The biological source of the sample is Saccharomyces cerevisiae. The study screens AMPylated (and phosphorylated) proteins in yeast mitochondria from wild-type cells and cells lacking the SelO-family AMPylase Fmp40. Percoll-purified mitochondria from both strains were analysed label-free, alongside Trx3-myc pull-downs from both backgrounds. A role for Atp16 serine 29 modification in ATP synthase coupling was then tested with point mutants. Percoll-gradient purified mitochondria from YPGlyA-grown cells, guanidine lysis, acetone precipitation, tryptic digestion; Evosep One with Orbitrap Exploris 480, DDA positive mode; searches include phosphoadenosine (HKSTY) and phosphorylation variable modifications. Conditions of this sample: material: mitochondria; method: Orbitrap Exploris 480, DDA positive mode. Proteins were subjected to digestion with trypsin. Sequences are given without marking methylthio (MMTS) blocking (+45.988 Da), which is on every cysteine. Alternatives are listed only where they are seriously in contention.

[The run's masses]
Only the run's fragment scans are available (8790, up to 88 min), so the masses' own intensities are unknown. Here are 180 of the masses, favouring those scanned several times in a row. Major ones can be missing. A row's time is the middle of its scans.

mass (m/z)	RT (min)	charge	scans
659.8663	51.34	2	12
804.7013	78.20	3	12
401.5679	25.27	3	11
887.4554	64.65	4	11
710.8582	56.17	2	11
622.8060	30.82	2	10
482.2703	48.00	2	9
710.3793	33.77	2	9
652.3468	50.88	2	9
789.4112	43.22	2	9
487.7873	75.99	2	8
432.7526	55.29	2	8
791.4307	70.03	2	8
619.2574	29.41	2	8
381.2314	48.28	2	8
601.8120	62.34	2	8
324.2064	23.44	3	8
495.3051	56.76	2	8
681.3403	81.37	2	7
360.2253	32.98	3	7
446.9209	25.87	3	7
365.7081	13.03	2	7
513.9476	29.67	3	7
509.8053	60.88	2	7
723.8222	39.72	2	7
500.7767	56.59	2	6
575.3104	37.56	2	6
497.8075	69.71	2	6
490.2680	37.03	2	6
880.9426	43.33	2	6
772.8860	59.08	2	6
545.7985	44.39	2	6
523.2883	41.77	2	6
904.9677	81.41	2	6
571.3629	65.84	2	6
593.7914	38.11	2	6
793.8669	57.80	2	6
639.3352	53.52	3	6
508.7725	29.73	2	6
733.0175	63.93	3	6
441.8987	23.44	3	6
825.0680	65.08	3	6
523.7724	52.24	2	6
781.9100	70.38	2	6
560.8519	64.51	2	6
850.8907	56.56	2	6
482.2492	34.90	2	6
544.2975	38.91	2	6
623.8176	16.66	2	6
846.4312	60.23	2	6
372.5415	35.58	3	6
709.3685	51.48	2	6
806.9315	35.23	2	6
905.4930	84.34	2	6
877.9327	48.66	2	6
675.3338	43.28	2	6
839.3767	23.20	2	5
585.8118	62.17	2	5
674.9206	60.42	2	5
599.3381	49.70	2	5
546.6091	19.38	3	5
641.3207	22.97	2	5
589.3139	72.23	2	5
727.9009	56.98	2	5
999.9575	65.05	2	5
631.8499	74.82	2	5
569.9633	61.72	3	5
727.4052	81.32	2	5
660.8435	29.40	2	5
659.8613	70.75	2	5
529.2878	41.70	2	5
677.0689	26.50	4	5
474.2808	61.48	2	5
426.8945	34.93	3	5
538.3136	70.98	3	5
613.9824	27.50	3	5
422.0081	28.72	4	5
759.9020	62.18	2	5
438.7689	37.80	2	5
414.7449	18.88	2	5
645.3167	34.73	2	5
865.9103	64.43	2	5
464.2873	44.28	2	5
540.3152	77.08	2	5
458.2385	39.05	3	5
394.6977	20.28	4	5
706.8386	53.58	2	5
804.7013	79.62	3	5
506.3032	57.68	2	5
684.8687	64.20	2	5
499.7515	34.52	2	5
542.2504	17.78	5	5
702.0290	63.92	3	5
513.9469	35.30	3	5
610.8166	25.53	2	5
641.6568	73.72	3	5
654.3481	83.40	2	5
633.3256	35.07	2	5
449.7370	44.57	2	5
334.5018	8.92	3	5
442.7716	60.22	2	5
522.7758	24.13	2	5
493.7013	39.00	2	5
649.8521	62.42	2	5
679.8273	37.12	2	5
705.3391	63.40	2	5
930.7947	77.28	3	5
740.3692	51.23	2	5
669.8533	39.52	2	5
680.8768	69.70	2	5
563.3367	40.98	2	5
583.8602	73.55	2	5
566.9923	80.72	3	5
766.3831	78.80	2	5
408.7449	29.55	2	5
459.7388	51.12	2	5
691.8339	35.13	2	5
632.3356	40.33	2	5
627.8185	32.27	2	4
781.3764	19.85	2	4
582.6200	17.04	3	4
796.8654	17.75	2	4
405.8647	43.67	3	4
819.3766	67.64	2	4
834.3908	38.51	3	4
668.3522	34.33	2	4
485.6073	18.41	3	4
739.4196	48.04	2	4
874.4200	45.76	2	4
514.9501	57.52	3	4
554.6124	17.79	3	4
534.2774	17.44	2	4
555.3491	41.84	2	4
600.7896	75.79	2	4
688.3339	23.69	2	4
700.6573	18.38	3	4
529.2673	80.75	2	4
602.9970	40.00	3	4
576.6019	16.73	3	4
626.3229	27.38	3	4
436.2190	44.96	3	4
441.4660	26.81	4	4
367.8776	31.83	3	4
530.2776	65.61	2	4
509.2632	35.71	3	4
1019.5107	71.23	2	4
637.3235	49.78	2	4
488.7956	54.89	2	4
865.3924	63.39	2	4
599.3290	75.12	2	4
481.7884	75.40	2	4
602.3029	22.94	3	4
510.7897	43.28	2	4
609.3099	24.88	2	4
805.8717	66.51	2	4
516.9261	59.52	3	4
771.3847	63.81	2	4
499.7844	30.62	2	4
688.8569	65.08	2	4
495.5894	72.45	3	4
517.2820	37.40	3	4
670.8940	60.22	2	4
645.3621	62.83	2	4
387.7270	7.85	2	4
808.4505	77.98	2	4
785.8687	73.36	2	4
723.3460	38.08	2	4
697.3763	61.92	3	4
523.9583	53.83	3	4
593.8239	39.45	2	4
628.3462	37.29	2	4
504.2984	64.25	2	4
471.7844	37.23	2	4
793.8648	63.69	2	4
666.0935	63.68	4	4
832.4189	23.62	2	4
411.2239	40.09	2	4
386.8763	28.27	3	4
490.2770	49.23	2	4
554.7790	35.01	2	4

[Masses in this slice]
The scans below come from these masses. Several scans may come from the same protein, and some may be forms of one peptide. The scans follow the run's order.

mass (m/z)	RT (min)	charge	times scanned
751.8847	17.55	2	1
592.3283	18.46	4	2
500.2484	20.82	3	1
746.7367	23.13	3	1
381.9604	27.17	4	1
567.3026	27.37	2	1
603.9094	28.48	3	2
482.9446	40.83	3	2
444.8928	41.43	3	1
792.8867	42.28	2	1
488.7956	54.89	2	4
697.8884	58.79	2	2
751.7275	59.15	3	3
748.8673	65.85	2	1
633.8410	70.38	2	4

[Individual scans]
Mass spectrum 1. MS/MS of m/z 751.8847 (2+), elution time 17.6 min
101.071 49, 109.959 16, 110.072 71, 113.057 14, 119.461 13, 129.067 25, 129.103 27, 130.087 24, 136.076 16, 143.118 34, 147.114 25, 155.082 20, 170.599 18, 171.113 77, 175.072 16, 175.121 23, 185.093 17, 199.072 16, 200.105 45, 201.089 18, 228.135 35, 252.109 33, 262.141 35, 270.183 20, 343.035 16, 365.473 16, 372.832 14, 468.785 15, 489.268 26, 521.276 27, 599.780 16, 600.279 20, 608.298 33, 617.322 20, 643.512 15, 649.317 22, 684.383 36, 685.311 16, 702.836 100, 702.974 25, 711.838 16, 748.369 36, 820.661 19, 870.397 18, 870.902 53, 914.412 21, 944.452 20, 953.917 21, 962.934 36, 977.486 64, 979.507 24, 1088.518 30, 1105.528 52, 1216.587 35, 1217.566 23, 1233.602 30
Top candidate: VAVQQTQMQAGVDK
Confidence: 99%
Alternative assignments: none found
Protein: Protein transport protein TIP20 (TIP20, P33891)
Identified fragments:
mz,ion
101.071,Q immonium
129.103,y1-H2O
130.087,y1-NH3
143.118,a2
147.114,y1
171.113,b2
228.135,int AGV
262.141,y2
270.183,b3
489.268,y5
608.298,y11-H2O^2+
617.322,y6
748.369,y7
977.486,y9
1088.518,y10-NH3
1105.528,y10
1216.587,y11-NH3
1233.602,y11

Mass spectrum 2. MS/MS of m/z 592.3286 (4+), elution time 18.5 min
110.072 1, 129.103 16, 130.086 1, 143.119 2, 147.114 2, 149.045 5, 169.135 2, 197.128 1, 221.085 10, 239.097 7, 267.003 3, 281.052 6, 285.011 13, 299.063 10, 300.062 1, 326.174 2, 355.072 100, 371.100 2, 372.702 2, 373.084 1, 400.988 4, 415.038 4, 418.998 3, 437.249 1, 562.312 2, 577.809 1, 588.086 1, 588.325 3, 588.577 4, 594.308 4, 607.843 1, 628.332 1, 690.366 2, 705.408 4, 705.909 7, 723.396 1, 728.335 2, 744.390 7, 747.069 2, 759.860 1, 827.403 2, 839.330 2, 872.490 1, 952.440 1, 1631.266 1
Top candidate: KAVEEANSKPVEVIKPNGLSEK
Confidence: 60%
Alternative assignments: anything else, 40%
Protein: Endoplasmic reticulum transmembrane helix translocase (SPF1, P39986), if the peptide is right
Identified fragments:
mz,ion
129.103,y1-H2O
130.086,y1-NH3
147.114,y1
372.702,y7^2+
628.332,b6
705.408,y13^2+
744.390,y7
872.490,y8

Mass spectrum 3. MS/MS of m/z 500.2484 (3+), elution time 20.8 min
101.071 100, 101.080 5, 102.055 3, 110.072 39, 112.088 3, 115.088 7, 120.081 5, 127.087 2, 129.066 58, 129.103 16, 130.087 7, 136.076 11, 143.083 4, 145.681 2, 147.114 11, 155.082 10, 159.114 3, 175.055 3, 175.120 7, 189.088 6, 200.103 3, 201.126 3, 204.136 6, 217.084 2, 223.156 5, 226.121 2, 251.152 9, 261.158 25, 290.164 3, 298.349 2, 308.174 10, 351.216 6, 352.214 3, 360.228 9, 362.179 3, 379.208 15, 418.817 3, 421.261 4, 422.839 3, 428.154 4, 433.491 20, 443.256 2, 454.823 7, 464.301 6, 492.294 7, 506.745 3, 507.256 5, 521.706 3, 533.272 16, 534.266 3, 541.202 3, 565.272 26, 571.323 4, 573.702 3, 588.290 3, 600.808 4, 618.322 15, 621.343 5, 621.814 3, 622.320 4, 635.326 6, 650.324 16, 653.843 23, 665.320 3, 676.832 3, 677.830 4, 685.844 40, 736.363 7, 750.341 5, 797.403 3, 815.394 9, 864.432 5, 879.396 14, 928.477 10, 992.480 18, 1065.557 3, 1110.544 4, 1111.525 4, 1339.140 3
Top candidate: GAAGIHLEDQM(+15.99)VGGK
Confidence: 99%
Alternative assignments: none found
Protein: Mitochondrial 2-methylisocitrate lyase ICL2 (ICL2, Q12031)
Identified fragments:
mz,ion
101.071,a2
102.055,E immonium
110.072,H immonium
115.088,int AA-CO
129.066,b2
129.103,y1-H2O
130.087,y1-NH3
143.083,int AA
147.114,y1
200.103,b3
204.136,y2
223.156,int IH-CO
251.152,int IH
261.158,y3
308.174,int GIH
360.228,y4
379.208,int AGIH
421.261,int GIHL
507.256,y5
533.272,y10-CH4SO^2+
565.272,y10^2+
571.323,y6-CH4SO
618.322,y12-CH4SO^2+
621.814,y11^2+
622.320,y11^2+ isotope
635.326,y6
650.324,y12^2+
653.843,y13-CH4SO^2+
676.832,y13-H2O^2+
685.844,y13^2+
750.341,y7
815.394,y8-CH4SO
864.432,b9
879.396,y8
928.477,y9-CH4SO
992.480,b10
1111.525,y10-H2O

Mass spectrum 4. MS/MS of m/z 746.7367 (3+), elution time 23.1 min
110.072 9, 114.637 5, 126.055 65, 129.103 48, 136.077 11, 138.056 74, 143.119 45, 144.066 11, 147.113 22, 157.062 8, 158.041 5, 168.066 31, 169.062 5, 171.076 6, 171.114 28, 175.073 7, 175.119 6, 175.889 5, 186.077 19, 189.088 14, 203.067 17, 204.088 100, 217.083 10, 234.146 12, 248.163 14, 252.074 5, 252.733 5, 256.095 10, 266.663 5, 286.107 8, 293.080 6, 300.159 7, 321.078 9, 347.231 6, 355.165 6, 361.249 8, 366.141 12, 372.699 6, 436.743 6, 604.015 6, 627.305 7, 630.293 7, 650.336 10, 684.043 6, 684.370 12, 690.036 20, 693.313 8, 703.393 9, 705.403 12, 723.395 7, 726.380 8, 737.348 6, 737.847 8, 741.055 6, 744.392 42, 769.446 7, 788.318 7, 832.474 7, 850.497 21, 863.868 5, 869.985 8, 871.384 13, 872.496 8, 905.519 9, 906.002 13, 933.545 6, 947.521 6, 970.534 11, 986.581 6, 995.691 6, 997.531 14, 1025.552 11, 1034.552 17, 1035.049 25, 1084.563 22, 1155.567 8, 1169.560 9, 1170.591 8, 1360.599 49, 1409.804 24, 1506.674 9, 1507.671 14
Top candidate: AVEEANSKPVEVIKPNGLSEK
Confidence: 90%
Alternative assignments: none found
Protein: Endoplasmic reticulum transmembrane helix translocase (SPF1, P39986)
Identified fragments:
mz,ion
129.103,y1-H2O
143.119,a2
147.113,y1
171.114,b2
300.159,b3
372.699,y7^2+
436.743,y8^2+
690.036,y19^3+
705.403,y13^2+
726.380,y7-H2O
741.055,p-NH3^3+
744.392,y7
769.446,y14^2+
869.985,y16^2+
872.496,y8
905.519,y17^2+
1025.552,y19-H2O^2+
1034.552,y19^2+
1035.049,y19^2+ isotope
1409.804,y13

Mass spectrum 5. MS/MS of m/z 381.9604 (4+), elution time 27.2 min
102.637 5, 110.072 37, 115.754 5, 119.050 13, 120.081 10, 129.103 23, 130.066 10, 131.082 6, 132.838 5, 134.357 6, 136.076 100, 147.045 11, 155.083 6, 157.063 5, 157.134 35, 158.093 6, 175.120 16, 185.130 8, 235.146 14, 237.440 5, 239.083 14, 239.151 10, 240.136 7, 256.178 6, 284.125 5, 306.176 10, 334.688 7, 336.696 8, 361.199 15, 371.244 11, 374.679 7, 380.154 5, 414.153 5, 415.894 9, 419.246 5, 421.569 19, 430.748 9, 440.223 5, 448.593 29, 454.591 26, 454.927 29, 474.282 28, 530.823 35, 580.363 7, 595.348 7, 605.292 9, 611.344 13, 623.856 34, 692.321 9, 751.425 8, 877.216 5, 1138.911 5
Top candidate: YVRPLNNGHLWR
Confidence: 99%
Alternative assignments: none found
Protein: Large ribosomal subunit protein uL16m (MRPL16, P38064)
Identified fragments:
mz,ion
110.072,H immonium
136.076,Y immonium
158.093,y1-NH3
175.120,y1
235.146,a2
256.178,int VR
306.176,y4^2+
334.688,y5^2+
361.199,y2
419.246,b3
421.569,y10^3+
440.223,y7-NH3^2+
454.591,y11^3+
454.927,y11^3+ isotope
474.282,y3
611.344,y4

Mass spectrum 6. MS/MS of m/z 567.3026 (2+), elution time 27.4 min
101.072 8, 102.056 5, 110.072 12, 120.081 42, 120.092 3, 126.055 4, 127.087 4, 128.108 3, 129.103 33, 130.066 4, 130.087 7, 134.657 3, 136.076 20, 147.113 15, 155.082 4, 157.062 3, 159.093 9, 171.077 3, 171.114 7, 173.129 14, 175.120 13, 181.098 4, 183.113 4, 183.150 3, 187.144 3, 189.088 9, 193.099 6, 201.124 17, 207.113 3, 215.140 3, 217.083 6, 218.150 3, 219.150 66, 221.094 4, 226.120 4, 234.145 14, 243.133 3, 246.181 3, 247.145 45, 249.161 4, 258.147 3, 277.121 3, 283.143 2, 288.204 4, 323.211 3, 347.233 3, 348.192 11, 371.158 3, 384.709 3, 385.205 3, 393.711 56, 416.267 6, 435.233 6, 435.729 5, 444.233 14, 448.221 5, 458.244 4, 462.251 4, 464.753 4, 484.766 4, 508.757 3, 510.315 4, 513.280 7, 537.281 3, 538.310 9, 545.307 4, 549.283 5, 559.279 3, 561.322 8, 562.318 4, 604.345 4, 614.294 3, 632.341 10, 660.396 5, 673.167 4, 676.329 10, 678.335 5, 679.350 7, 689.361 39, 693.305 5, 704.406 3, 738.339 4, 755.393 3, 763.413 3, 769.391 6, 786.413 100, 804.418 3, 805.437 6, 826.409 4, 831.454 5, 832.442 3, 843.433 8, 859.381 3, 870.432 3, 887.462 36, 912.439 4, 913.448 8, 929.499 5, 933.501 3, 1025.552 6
Top candidate: FVTPGSEQIR
Confidence: 99%
Alternative assignments: none found
Protein: Homocitrate dehydratase, mitochondrial (ACO2, P39533)
Identified fragments:
mz,ion
101.072,Q immonium
102.056,E immonium
120.081,F immonium
127.087,int PG-CO
155.082,int PG
173.129,int VT-CO
175.120,y1
183.113,int VT-H2O
189.088,int SE-CO
201.124,int VT
217.083,int SE
219.150,a2
247.145,b2
288.204,y2
348.192,b3
371.158,int PGSE
384.709,y7-H2O^2+
393.711,y7^2+
416.267,y3
435.233,y8-H2O^2+
444.233,y8^2+
484.766,y9-H2O^2+
545.307,y4
632.341,y5
689.361,y6
769.391,y7-NH3
786.413,y7
870.432,y8-NH3
887.462,y8

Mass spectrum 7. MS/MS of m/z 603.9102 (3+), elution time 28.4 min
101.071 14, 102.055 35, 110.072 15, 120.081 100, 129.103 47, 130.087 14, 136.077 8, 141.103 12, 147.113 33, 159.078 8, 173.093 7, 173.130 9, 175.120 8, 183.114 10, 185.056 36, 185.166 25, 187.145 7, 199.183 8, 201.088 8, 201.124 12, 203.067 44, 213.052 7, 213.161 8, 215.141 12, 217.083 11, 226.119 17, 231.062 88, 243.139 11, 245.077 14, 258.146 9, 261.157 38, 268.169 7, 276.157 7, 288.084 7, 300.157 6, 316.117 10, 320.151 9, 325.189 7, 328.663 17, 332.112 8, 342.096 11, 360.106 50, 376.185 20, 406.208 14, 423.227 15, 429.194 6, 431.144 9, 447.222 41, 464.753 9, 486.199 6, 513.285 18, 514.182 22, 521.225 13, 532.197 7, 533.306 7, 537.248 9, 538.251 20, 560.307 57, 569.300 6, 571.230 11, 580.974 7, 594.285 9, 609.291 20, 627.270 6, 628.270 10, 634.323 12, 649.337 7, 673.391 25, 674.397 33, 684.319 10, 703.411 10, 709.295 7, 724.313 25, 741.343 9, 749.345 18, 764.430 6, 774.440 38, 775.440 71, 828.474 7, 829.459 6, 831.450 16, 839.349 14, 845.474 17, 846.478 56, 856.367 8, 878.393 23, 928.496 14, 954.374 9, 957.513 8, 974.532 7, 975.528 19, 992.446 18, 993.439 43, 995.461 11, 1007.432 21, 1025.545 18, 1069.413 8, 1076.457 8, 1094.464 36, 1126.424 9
Top candidate: FGDHNLGDDDDADFEK
Confidence: 99%
Alternative assignments: none found
Protein: Uncharacterized protein YKL187C (YKL187C, P34231)
Identified fragments:
mz,ion
102.055,E immonium
110.072,H immonium
120.081,F immonium
129.103,y1-H2O
130.087,y1-NH3
147.113,y1
258.146,y2-H2O
276.157,y2
423.227,y3
486.199,b9^2+
521.225,y4-NH3
538.251,y4
571.230,b5
609.291,y5
684.319,b6
724.313,y6
741.343,b7
839.349,y7
856.367,b8
954.374,y8
1069.413,y9
1126.424,y10

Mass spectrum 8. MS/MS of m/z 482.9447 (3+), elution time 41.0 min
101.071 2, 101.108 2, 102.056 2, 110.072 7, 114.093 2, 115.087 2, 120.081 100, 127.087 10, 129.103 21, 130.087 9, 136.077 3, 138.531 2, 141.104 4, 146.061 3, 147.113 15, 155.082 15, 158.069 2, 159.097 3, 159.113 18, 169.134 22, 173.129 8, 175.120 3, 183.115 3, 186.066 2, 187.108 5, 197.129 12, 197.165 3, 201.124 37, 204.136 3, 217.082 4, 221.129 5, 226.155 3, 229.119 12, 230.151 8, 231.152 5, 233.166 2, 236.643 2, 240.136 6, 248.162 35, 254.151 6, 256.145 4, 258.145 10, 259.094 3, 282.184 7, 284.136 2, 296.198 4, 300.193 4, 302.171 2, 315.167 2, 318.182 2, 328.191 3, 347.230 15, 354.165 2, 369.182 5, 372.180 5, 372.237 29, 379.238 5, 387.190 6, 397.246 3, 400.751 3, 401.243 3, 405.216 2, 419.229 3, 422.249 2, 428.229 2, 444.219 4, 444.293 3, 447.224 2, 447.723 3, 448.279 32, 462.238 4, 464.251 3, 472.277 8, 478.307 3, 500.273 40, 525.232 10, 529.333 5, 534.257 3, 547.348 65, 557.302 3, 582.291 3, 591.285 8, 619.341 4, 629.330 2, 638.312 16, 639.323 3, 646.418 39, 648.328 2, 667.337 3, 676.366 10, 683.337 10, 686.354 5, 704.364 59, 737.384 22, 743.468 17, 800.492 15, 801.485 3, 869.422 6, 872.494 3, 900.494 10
Top candidate: unassigned

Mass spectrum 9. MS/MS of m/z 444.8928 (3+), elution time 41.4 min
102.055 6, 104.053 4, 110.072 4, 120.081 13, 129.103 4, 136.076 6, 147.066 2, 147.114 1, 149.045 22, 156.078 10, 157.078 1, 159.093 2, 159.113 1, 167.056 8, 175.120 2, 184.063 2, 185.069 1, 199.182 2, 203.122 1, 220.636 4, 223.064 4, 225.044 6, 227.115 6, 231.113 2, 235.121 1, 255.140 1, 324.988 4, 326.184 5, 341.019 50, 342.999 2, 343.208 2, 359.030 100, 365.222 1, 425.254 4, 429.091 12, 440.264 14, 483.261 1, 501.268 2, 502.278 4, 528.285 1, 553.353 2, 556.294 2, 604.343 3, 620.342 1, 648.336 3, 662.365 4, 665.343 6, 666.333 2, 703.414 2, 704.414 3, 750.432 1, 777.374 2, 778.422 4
Top candidate: KLDGSFEMVVAH
Confidence: 98%
Alternative assignments: none found
Protein: NADPH--cytochrome P450 reductase (NCP1, P16603)
Identified fragments:
mz,ion
102.055,E immonium
104.053,M immonium
110.072,H immonium
120.081,F immonium
156.078,y1
227.115,y2
326.184,y3
425.254,y4
483.261,b5-H2O
501.268,b5
556.294,y5
620.342,a6
648.336,b6
777.374,b7

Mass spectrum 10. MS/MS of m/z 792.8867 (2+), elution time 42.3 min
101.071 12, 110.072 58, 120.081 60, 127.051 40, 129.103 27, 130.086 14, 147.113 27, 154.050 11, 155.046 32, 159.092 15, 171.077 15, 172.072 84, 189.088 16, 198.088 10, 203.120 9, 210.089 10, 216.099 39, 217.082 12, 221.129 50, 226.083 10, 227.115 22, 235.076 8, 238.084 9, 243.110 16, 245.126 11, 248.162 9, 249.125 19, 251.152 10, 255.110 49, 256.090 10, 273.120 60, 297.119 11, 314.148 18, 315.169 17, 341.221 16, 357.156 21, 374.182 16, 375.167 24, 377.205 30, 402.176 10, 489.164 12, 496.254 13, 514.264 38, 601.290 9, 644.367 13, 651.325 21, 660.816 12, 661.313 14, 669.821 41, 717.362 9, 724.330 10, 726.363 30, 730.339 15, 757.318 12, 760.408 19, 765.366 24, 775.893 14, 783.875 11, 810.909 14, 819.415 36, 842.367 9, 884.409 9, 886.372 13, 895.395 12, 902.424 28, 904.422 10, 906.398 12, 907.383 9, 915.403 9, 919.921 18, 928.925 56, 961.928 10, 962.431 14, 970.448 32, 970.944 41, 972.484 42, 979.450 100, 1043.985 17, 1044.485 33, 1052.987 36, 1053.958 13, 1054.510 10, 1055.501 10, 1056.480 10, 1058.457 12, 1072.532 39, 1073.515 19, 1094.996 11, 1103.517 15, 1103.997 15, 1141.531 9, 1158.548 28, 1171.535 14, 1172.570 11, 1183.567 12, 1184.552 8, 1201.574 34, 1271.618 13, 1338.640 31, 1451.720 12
Top candidate: QNAINSENTFFATK
Confidence: 90%
Alternative assignments: none found
Protein: Iron-sulfur cluster biogenesis chaperone, mitochondrial (SSQ1, Q05931)
Identified fragments:
mz,ion
101.071,a1
120.081,F immonium
129.103,y1-H2O
130.086,y1-NH3
147.113,y1
226.083,b2-NH3
243.110,b2
248.162,y2
297.119,b3-NH3
314.148,b3
1141.531,y10-NH3
1158.548,y10

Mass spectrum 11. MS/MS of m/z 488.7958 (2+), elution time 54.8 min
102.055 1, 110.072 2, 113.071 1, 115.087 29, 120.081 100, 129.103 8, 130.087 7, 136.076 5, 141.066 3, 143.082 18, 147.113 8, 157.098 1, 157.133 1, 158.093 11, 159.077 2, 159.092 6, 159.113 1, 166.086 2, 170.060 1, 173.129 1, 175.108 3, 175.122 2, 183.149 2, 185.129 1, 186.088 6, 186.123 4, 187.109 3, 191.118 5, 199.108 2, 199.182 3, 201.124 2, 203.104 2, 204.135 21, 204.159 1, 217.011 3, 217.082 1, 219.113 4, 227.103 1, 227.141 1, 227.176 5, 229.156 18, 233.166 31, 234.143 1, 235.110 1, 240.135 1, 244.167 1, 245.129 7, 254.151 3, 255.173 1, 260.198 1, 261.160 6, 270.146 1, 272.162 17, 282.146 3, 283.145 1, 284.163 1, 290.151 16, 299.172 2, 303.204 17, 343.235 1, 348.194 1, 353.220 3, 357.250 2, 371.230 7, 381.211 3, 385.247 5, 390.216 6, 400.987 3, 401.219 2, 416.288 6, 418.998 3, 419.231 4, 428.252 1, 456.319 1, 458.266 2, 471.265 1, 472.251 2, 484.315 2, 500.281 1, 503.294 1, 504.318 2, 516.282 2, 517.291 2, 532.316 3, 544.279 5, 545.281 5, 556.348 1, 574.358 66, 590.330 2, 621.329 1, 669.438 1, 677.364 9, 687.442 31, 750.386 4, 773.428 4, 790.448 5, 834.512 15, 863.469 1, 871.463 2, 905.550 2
Top candidate: AAFISALVGK
Confidence: 99%
Alternative assignments: none found
Protein: Small ribosomal subunit protein uS11m (MRPS18, P42847)
Identified fragments:
mz,ion
115.087,a2
120.081,F immonium
129.103,y1-H2O
130.087,y1-NH3
141.066,int SA-H2O
143.082,b2
147.113,y1
157.098,int VG
157.133,int AL-CO
159.077,int SA
173.129,int IS-CO
185.129,int AL
186.123,y2-H2O
187.109,y2-NH3
191.118,int AF-CO
201.124,int IS
204.135,y2
219.113,int AF
233.166,int FI-CO
244.167,y5^2+
254.151,int ISA-H2O
261.160,int FI
272.162,int ISA
290.151,b3
303.204,y3
348.194,int FIS
371.230,int SALV
385.247,int ISAL
416.288,y4
419.231,int AFIS
556.348,y6-H2O
574.358,y6
669.438,y7-H2O
687.442,y7
834.512,y8
905.550,y9

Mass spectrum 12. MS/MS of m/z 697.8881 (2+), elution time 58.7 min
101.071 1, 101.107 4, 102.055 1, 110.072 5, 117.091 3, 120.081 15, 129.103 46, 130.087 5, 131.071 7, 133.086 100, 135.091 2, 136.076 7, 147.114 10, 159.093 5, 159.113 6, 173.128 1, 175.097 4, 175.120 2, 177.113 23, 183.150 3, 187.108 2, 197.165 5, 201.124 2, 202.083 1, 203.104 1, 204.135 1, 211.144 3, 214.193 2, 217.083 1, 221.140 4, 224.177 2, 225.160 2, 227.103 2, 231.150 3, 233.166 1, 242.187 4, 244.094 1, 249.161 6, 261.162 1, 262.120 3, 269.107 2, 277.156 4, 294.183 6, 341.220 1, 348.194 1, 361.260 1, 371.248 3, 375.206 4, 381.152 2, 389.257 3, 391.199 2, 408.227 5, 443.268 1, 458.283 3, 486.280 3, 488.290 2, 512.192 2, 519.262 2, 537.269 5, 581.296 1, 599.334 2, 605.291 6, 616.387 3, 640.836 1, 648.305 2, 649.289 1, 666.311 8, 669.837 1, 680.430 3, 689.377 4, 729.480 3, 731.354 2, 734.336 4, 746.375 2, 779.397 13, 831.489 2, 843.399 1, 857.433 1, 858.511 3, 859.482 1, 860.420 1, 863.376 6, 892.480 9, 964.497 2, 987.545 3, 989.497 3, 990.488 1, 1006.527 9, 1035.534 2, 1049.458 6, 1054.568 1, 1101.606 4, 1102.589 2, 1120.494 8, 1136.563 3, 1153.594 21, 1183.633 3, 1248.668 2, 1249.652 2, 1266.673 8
Top candidate: KLFNLLEENFK
Confidence: 99%
Alternative assignments: none found
Protein: Mitochondrial 2-methylisocitrate lyase ICL2 (ICL2, Q12031)
Identified fragments:
mz,ion
101.107,a1
102.055,E immonium
120.081,F immonium
129.103,y1-H2O
130.087,y1-NH3
147.114,y1
214.193,a2
224.177,b2-H2O
225.160,b2-NH3
242.187,b2
277.156,y2-NH3
294.183,y2
341.220,int NLL
361.260,a3
371.248,b3-H2O
375.206,int LFN
389.257,b3
391.199,y3-NH3
408.227,y3
486.280,b4-NH3
488.290,int LFNL
519.262,y4-H2O
537.269,y4
616.387,b5
648.305,y5-H2O
649.289,y5-NH3
666.311,y5
689.377,p-NH3^2+
779.397,y6
858.511,b7
892.480,y7
987.545,b8
989.497,y8-NH3
1006.527,y8
1101.606,b9
1136.563,y9-NH3
1153.594,y9
1248.668,b10
1249.652,y10-NH3
1266.673,y10
Likely co-fragmented peptide: LYAWEEPMMAR/2 at m/z 698.82, with y1 175.120, b3 348.194, y5 605.291, y6 734.336, y7 863.376, y8 1049.458, y9 1120.494

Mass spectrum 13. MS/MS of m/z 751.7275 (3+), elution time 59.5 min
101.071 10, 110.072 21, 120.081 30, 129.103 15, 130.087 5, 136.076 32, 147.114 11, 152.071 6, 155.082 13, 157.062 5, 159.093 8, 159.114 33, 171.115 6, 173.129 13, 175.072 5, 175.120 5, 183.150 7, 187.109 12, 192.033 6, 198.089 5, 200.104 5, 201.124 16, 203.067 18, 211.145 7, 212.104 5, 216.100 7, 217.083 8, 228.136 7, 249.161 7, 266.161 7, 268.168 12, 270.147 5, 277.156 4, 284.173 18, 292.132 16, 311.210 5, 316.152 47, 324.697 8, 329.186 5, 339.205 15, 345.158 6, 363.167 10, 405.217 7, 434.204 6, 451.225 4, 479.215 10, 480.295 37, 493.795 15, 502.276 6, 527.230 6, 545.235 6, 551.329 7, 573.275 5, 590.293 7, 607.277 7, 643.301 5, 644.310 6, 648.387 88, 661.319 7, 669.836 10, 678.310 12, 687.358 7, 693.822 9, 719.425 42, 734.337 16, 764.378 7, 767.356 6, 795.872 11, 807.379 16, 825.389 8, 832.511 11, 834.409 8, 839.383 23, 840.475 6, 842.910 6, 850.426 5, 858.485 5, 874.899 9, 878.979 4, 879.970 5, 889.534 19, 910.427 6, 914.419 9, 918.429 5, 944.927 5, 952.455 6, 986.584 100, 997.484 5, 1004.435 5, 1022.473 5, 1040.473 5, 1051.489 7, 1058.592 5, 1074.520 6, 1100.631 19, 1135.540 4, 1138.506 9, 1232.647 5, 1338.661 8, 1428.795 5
Top candidate: SDLYQAFGGTLNPGLAPAPVHK
Confidence: 99%
Alternative assignments: none found
Protein: Accumulation of dyads protein 2 (ADY2, P25613)
Identified fragments:
mz,ion
101.071,Q immonium
110.072,H immonium
120.081,F immonium
129.103,y1-H2O
130.087,y1-NH3
136.076,Y immonium
147.114,y1
155.082,int PG
171.115,int GL
175.072,a2
198.089,int GGT-H2O
200.104,int QA
203.067,b2
212.104,int NP
216.100,int GGT
228.136,int LN
249.161,int LY-CO
266.161,y2-H2O
268.168,int PGL
277.156,int LY
284.173,y2
292.132,int YQ
316.152,b3
324.697,y6^2+
329.186,int TLN
339.205,int PGLA
363.167,int YQA
405.217,int LYQ
479.215,b4
480.295,y4
493.795,y10^2+
502.276,int PAPVH
551.329,y5
607.277,b5
648.387,y6
678.310,b6
719.425,y7
807.379,b7-H2O
825.389,b7
832.511,y8
878.979,y18-H2O^2+
889.534,y9
986.584,y10
1022.473,b10-H2O
1040.473,b10
1100.631,y11
1135.540,b11-H2O
1428.795,y15

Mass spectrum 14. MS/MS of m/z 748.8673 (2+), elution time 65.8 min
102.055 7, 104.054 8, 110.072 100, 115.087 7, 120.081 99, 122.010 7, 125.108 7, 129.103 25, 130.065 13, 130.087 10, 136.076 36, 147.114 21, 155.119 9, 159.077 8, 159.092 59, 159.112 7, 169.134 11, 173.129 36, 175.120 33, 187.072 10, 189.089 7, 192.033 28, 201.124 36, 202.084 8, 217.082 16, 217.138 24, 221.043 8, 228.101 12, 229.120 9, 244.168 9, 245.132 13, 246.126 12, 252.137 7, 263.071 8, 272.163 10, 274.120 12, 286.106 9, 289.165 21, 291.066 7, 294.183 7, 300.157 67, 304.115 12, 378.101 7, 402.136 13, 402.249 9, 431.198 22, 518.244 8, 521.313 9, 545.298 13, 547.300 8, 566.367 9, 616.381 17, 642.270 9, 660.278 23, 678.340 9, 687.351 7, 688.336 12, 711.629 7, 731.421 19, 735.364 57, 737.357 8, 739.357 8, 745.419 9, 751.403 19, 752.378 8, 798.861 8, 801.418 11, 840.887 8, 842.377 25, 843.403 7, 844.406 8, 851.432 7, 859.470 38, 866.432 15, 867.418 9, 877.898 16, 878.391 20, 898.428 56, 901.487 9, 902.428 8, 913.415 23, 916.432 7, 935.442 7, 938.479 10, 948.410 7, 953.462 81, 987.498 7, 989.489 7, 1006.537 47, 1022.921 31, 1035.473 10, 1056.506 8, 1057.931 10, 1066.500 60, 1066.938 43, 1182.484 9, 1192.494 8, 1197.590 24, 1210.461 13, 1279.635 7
Top candidate: ADIMISDTENLFK
Confidence: 99%
Alternative assignments: none found
Protein: Iron-sulfur cluster biogenesis chaperone, mitochondrial (SSQ1, Q05931)
Identified fragments:
mz,ion
102.055,E immonium
104.054,M immonium
120.081,F immonium
129.103,y1-H2O
130.087,y1-NH3
147.114,y1
159.077,a2
187.072,b2
272.163,a3
286.106,int SDT-H2O
294.183,y2
300.157,b3
304.115,int SDT
431.198,b4
521.313,y4
751.403,y6
866.432,y7
953.462,y8
1197.590,y10

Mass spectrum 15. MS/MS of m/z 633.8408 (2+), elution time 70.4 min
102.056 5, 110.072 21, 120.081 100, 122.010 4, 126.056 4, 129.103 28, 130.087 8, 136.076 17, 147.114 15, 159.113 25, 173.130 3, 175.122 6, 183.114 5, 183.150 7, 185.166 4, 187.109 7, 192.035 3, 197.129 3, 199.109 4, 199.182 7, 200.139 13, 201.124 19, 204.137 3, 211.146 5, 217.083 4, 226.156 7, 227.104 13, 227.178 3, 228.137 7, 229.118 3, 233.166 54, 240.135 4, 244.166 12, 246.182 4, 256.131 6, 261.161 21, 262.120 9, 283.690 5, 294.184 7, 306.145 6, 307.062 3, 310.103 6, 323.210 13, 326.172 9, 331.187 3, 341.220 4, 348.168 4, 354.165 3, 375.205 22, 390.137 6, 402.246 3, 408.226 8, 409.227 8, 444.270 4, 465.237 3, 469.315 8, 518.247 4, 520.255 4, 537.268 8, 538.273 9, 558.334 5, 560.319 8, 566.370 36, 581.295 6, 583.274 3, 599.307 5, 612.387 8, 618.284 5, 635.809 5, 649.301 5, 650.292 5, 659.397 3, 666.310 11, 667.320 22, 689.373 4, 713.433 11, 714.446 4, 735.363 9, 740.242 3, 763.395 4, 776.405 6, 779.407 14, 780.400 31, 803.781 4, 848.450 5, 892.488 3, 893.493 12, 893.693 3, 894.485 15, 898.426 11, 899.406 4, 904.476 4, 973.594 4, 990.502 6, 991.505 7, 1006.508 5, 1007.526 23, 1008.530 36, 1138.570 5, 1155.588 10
Against scan 12, the neutral mass is about 128.09 Da lighter. Shared peaks include scan 12's y1, y2, y3, y4, y5, y6, y7 and y8. Moved by the same mass: scan 12's b3 to 261.161 (b2 here).
Top candidate: LFNLLEENFK
Confidence: 99%
Alternative assignments: none found
Protein: Mitochondrial 2-methylisocitrate lyase ICL2 (ICL2, Q12031)
Identified fragments:
mz,ion
102.056,E immonium
120.081,F immonium
129.103,y1-H2O
130.087,y1-NH3
147.114,y1
233.166,a2
261.161,b2
294.184,y2
341.220,int NLL
375.205,b3
408.226,y3
537.268,y4
666.310,y5
779.407,y6
892.488,y7
1006.508,y8

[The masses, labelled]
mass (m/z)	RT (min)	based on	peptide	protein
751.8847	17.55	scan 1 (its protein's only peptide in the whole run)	VAVQQTQMQAGVDK	TIP20 (rests on one peptide)
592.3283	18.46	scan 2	KAVEEANSKPVEVIKPNGLSEK (uncertain)	SPF1, if the peptide is right
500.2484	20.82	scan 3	GAAGIHLEDQM(+15.99)VGGK	ICL2
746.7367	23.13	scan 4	AVEEANSKPVEVIKPNGLSEK	SPF1
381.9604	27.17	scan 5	YVRPLNNGHLWR	MRPL16
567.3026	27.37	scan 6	FVTPGSEQIR	ACO2
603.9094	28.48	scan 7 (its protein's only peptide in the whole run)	FGDHNLGDDDDADFEK	YKL187C (rests on one peptide)
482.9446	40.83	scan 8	no label	-
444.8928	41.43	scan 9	KLDGSFEMVVAH	NCP1
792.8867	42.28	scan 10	QNAINSENTFFATK	SSQ1
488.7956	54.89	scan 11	AAFISALVGK	MRPS18
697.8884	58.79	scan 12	KLFNLLEENFK	ICL2
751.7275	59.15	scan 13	SDLYQAFGGTLNPGLAPAPVHK	ADY2
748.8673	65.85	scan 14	ADIMISDTENLFK	SSQ1
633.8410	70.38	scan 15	LFNLLEENFK	ICL2

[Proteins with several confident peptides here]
- Scans 3, 12 and 15: 3 peptides of Mitochondrial 2-methylisocitrate lyase ICL2 (ICL2, Q12031). These scans cover residues 93-103 and 222-236 of its 575 residues.
- Scans 10 and 14: 2 peptides of Iron-sulfur cluster biogenesis chaperone, mitochondrial (SSQ1, Q05931). These scans cover residues 95-108 and 575-587 of its 657 residues.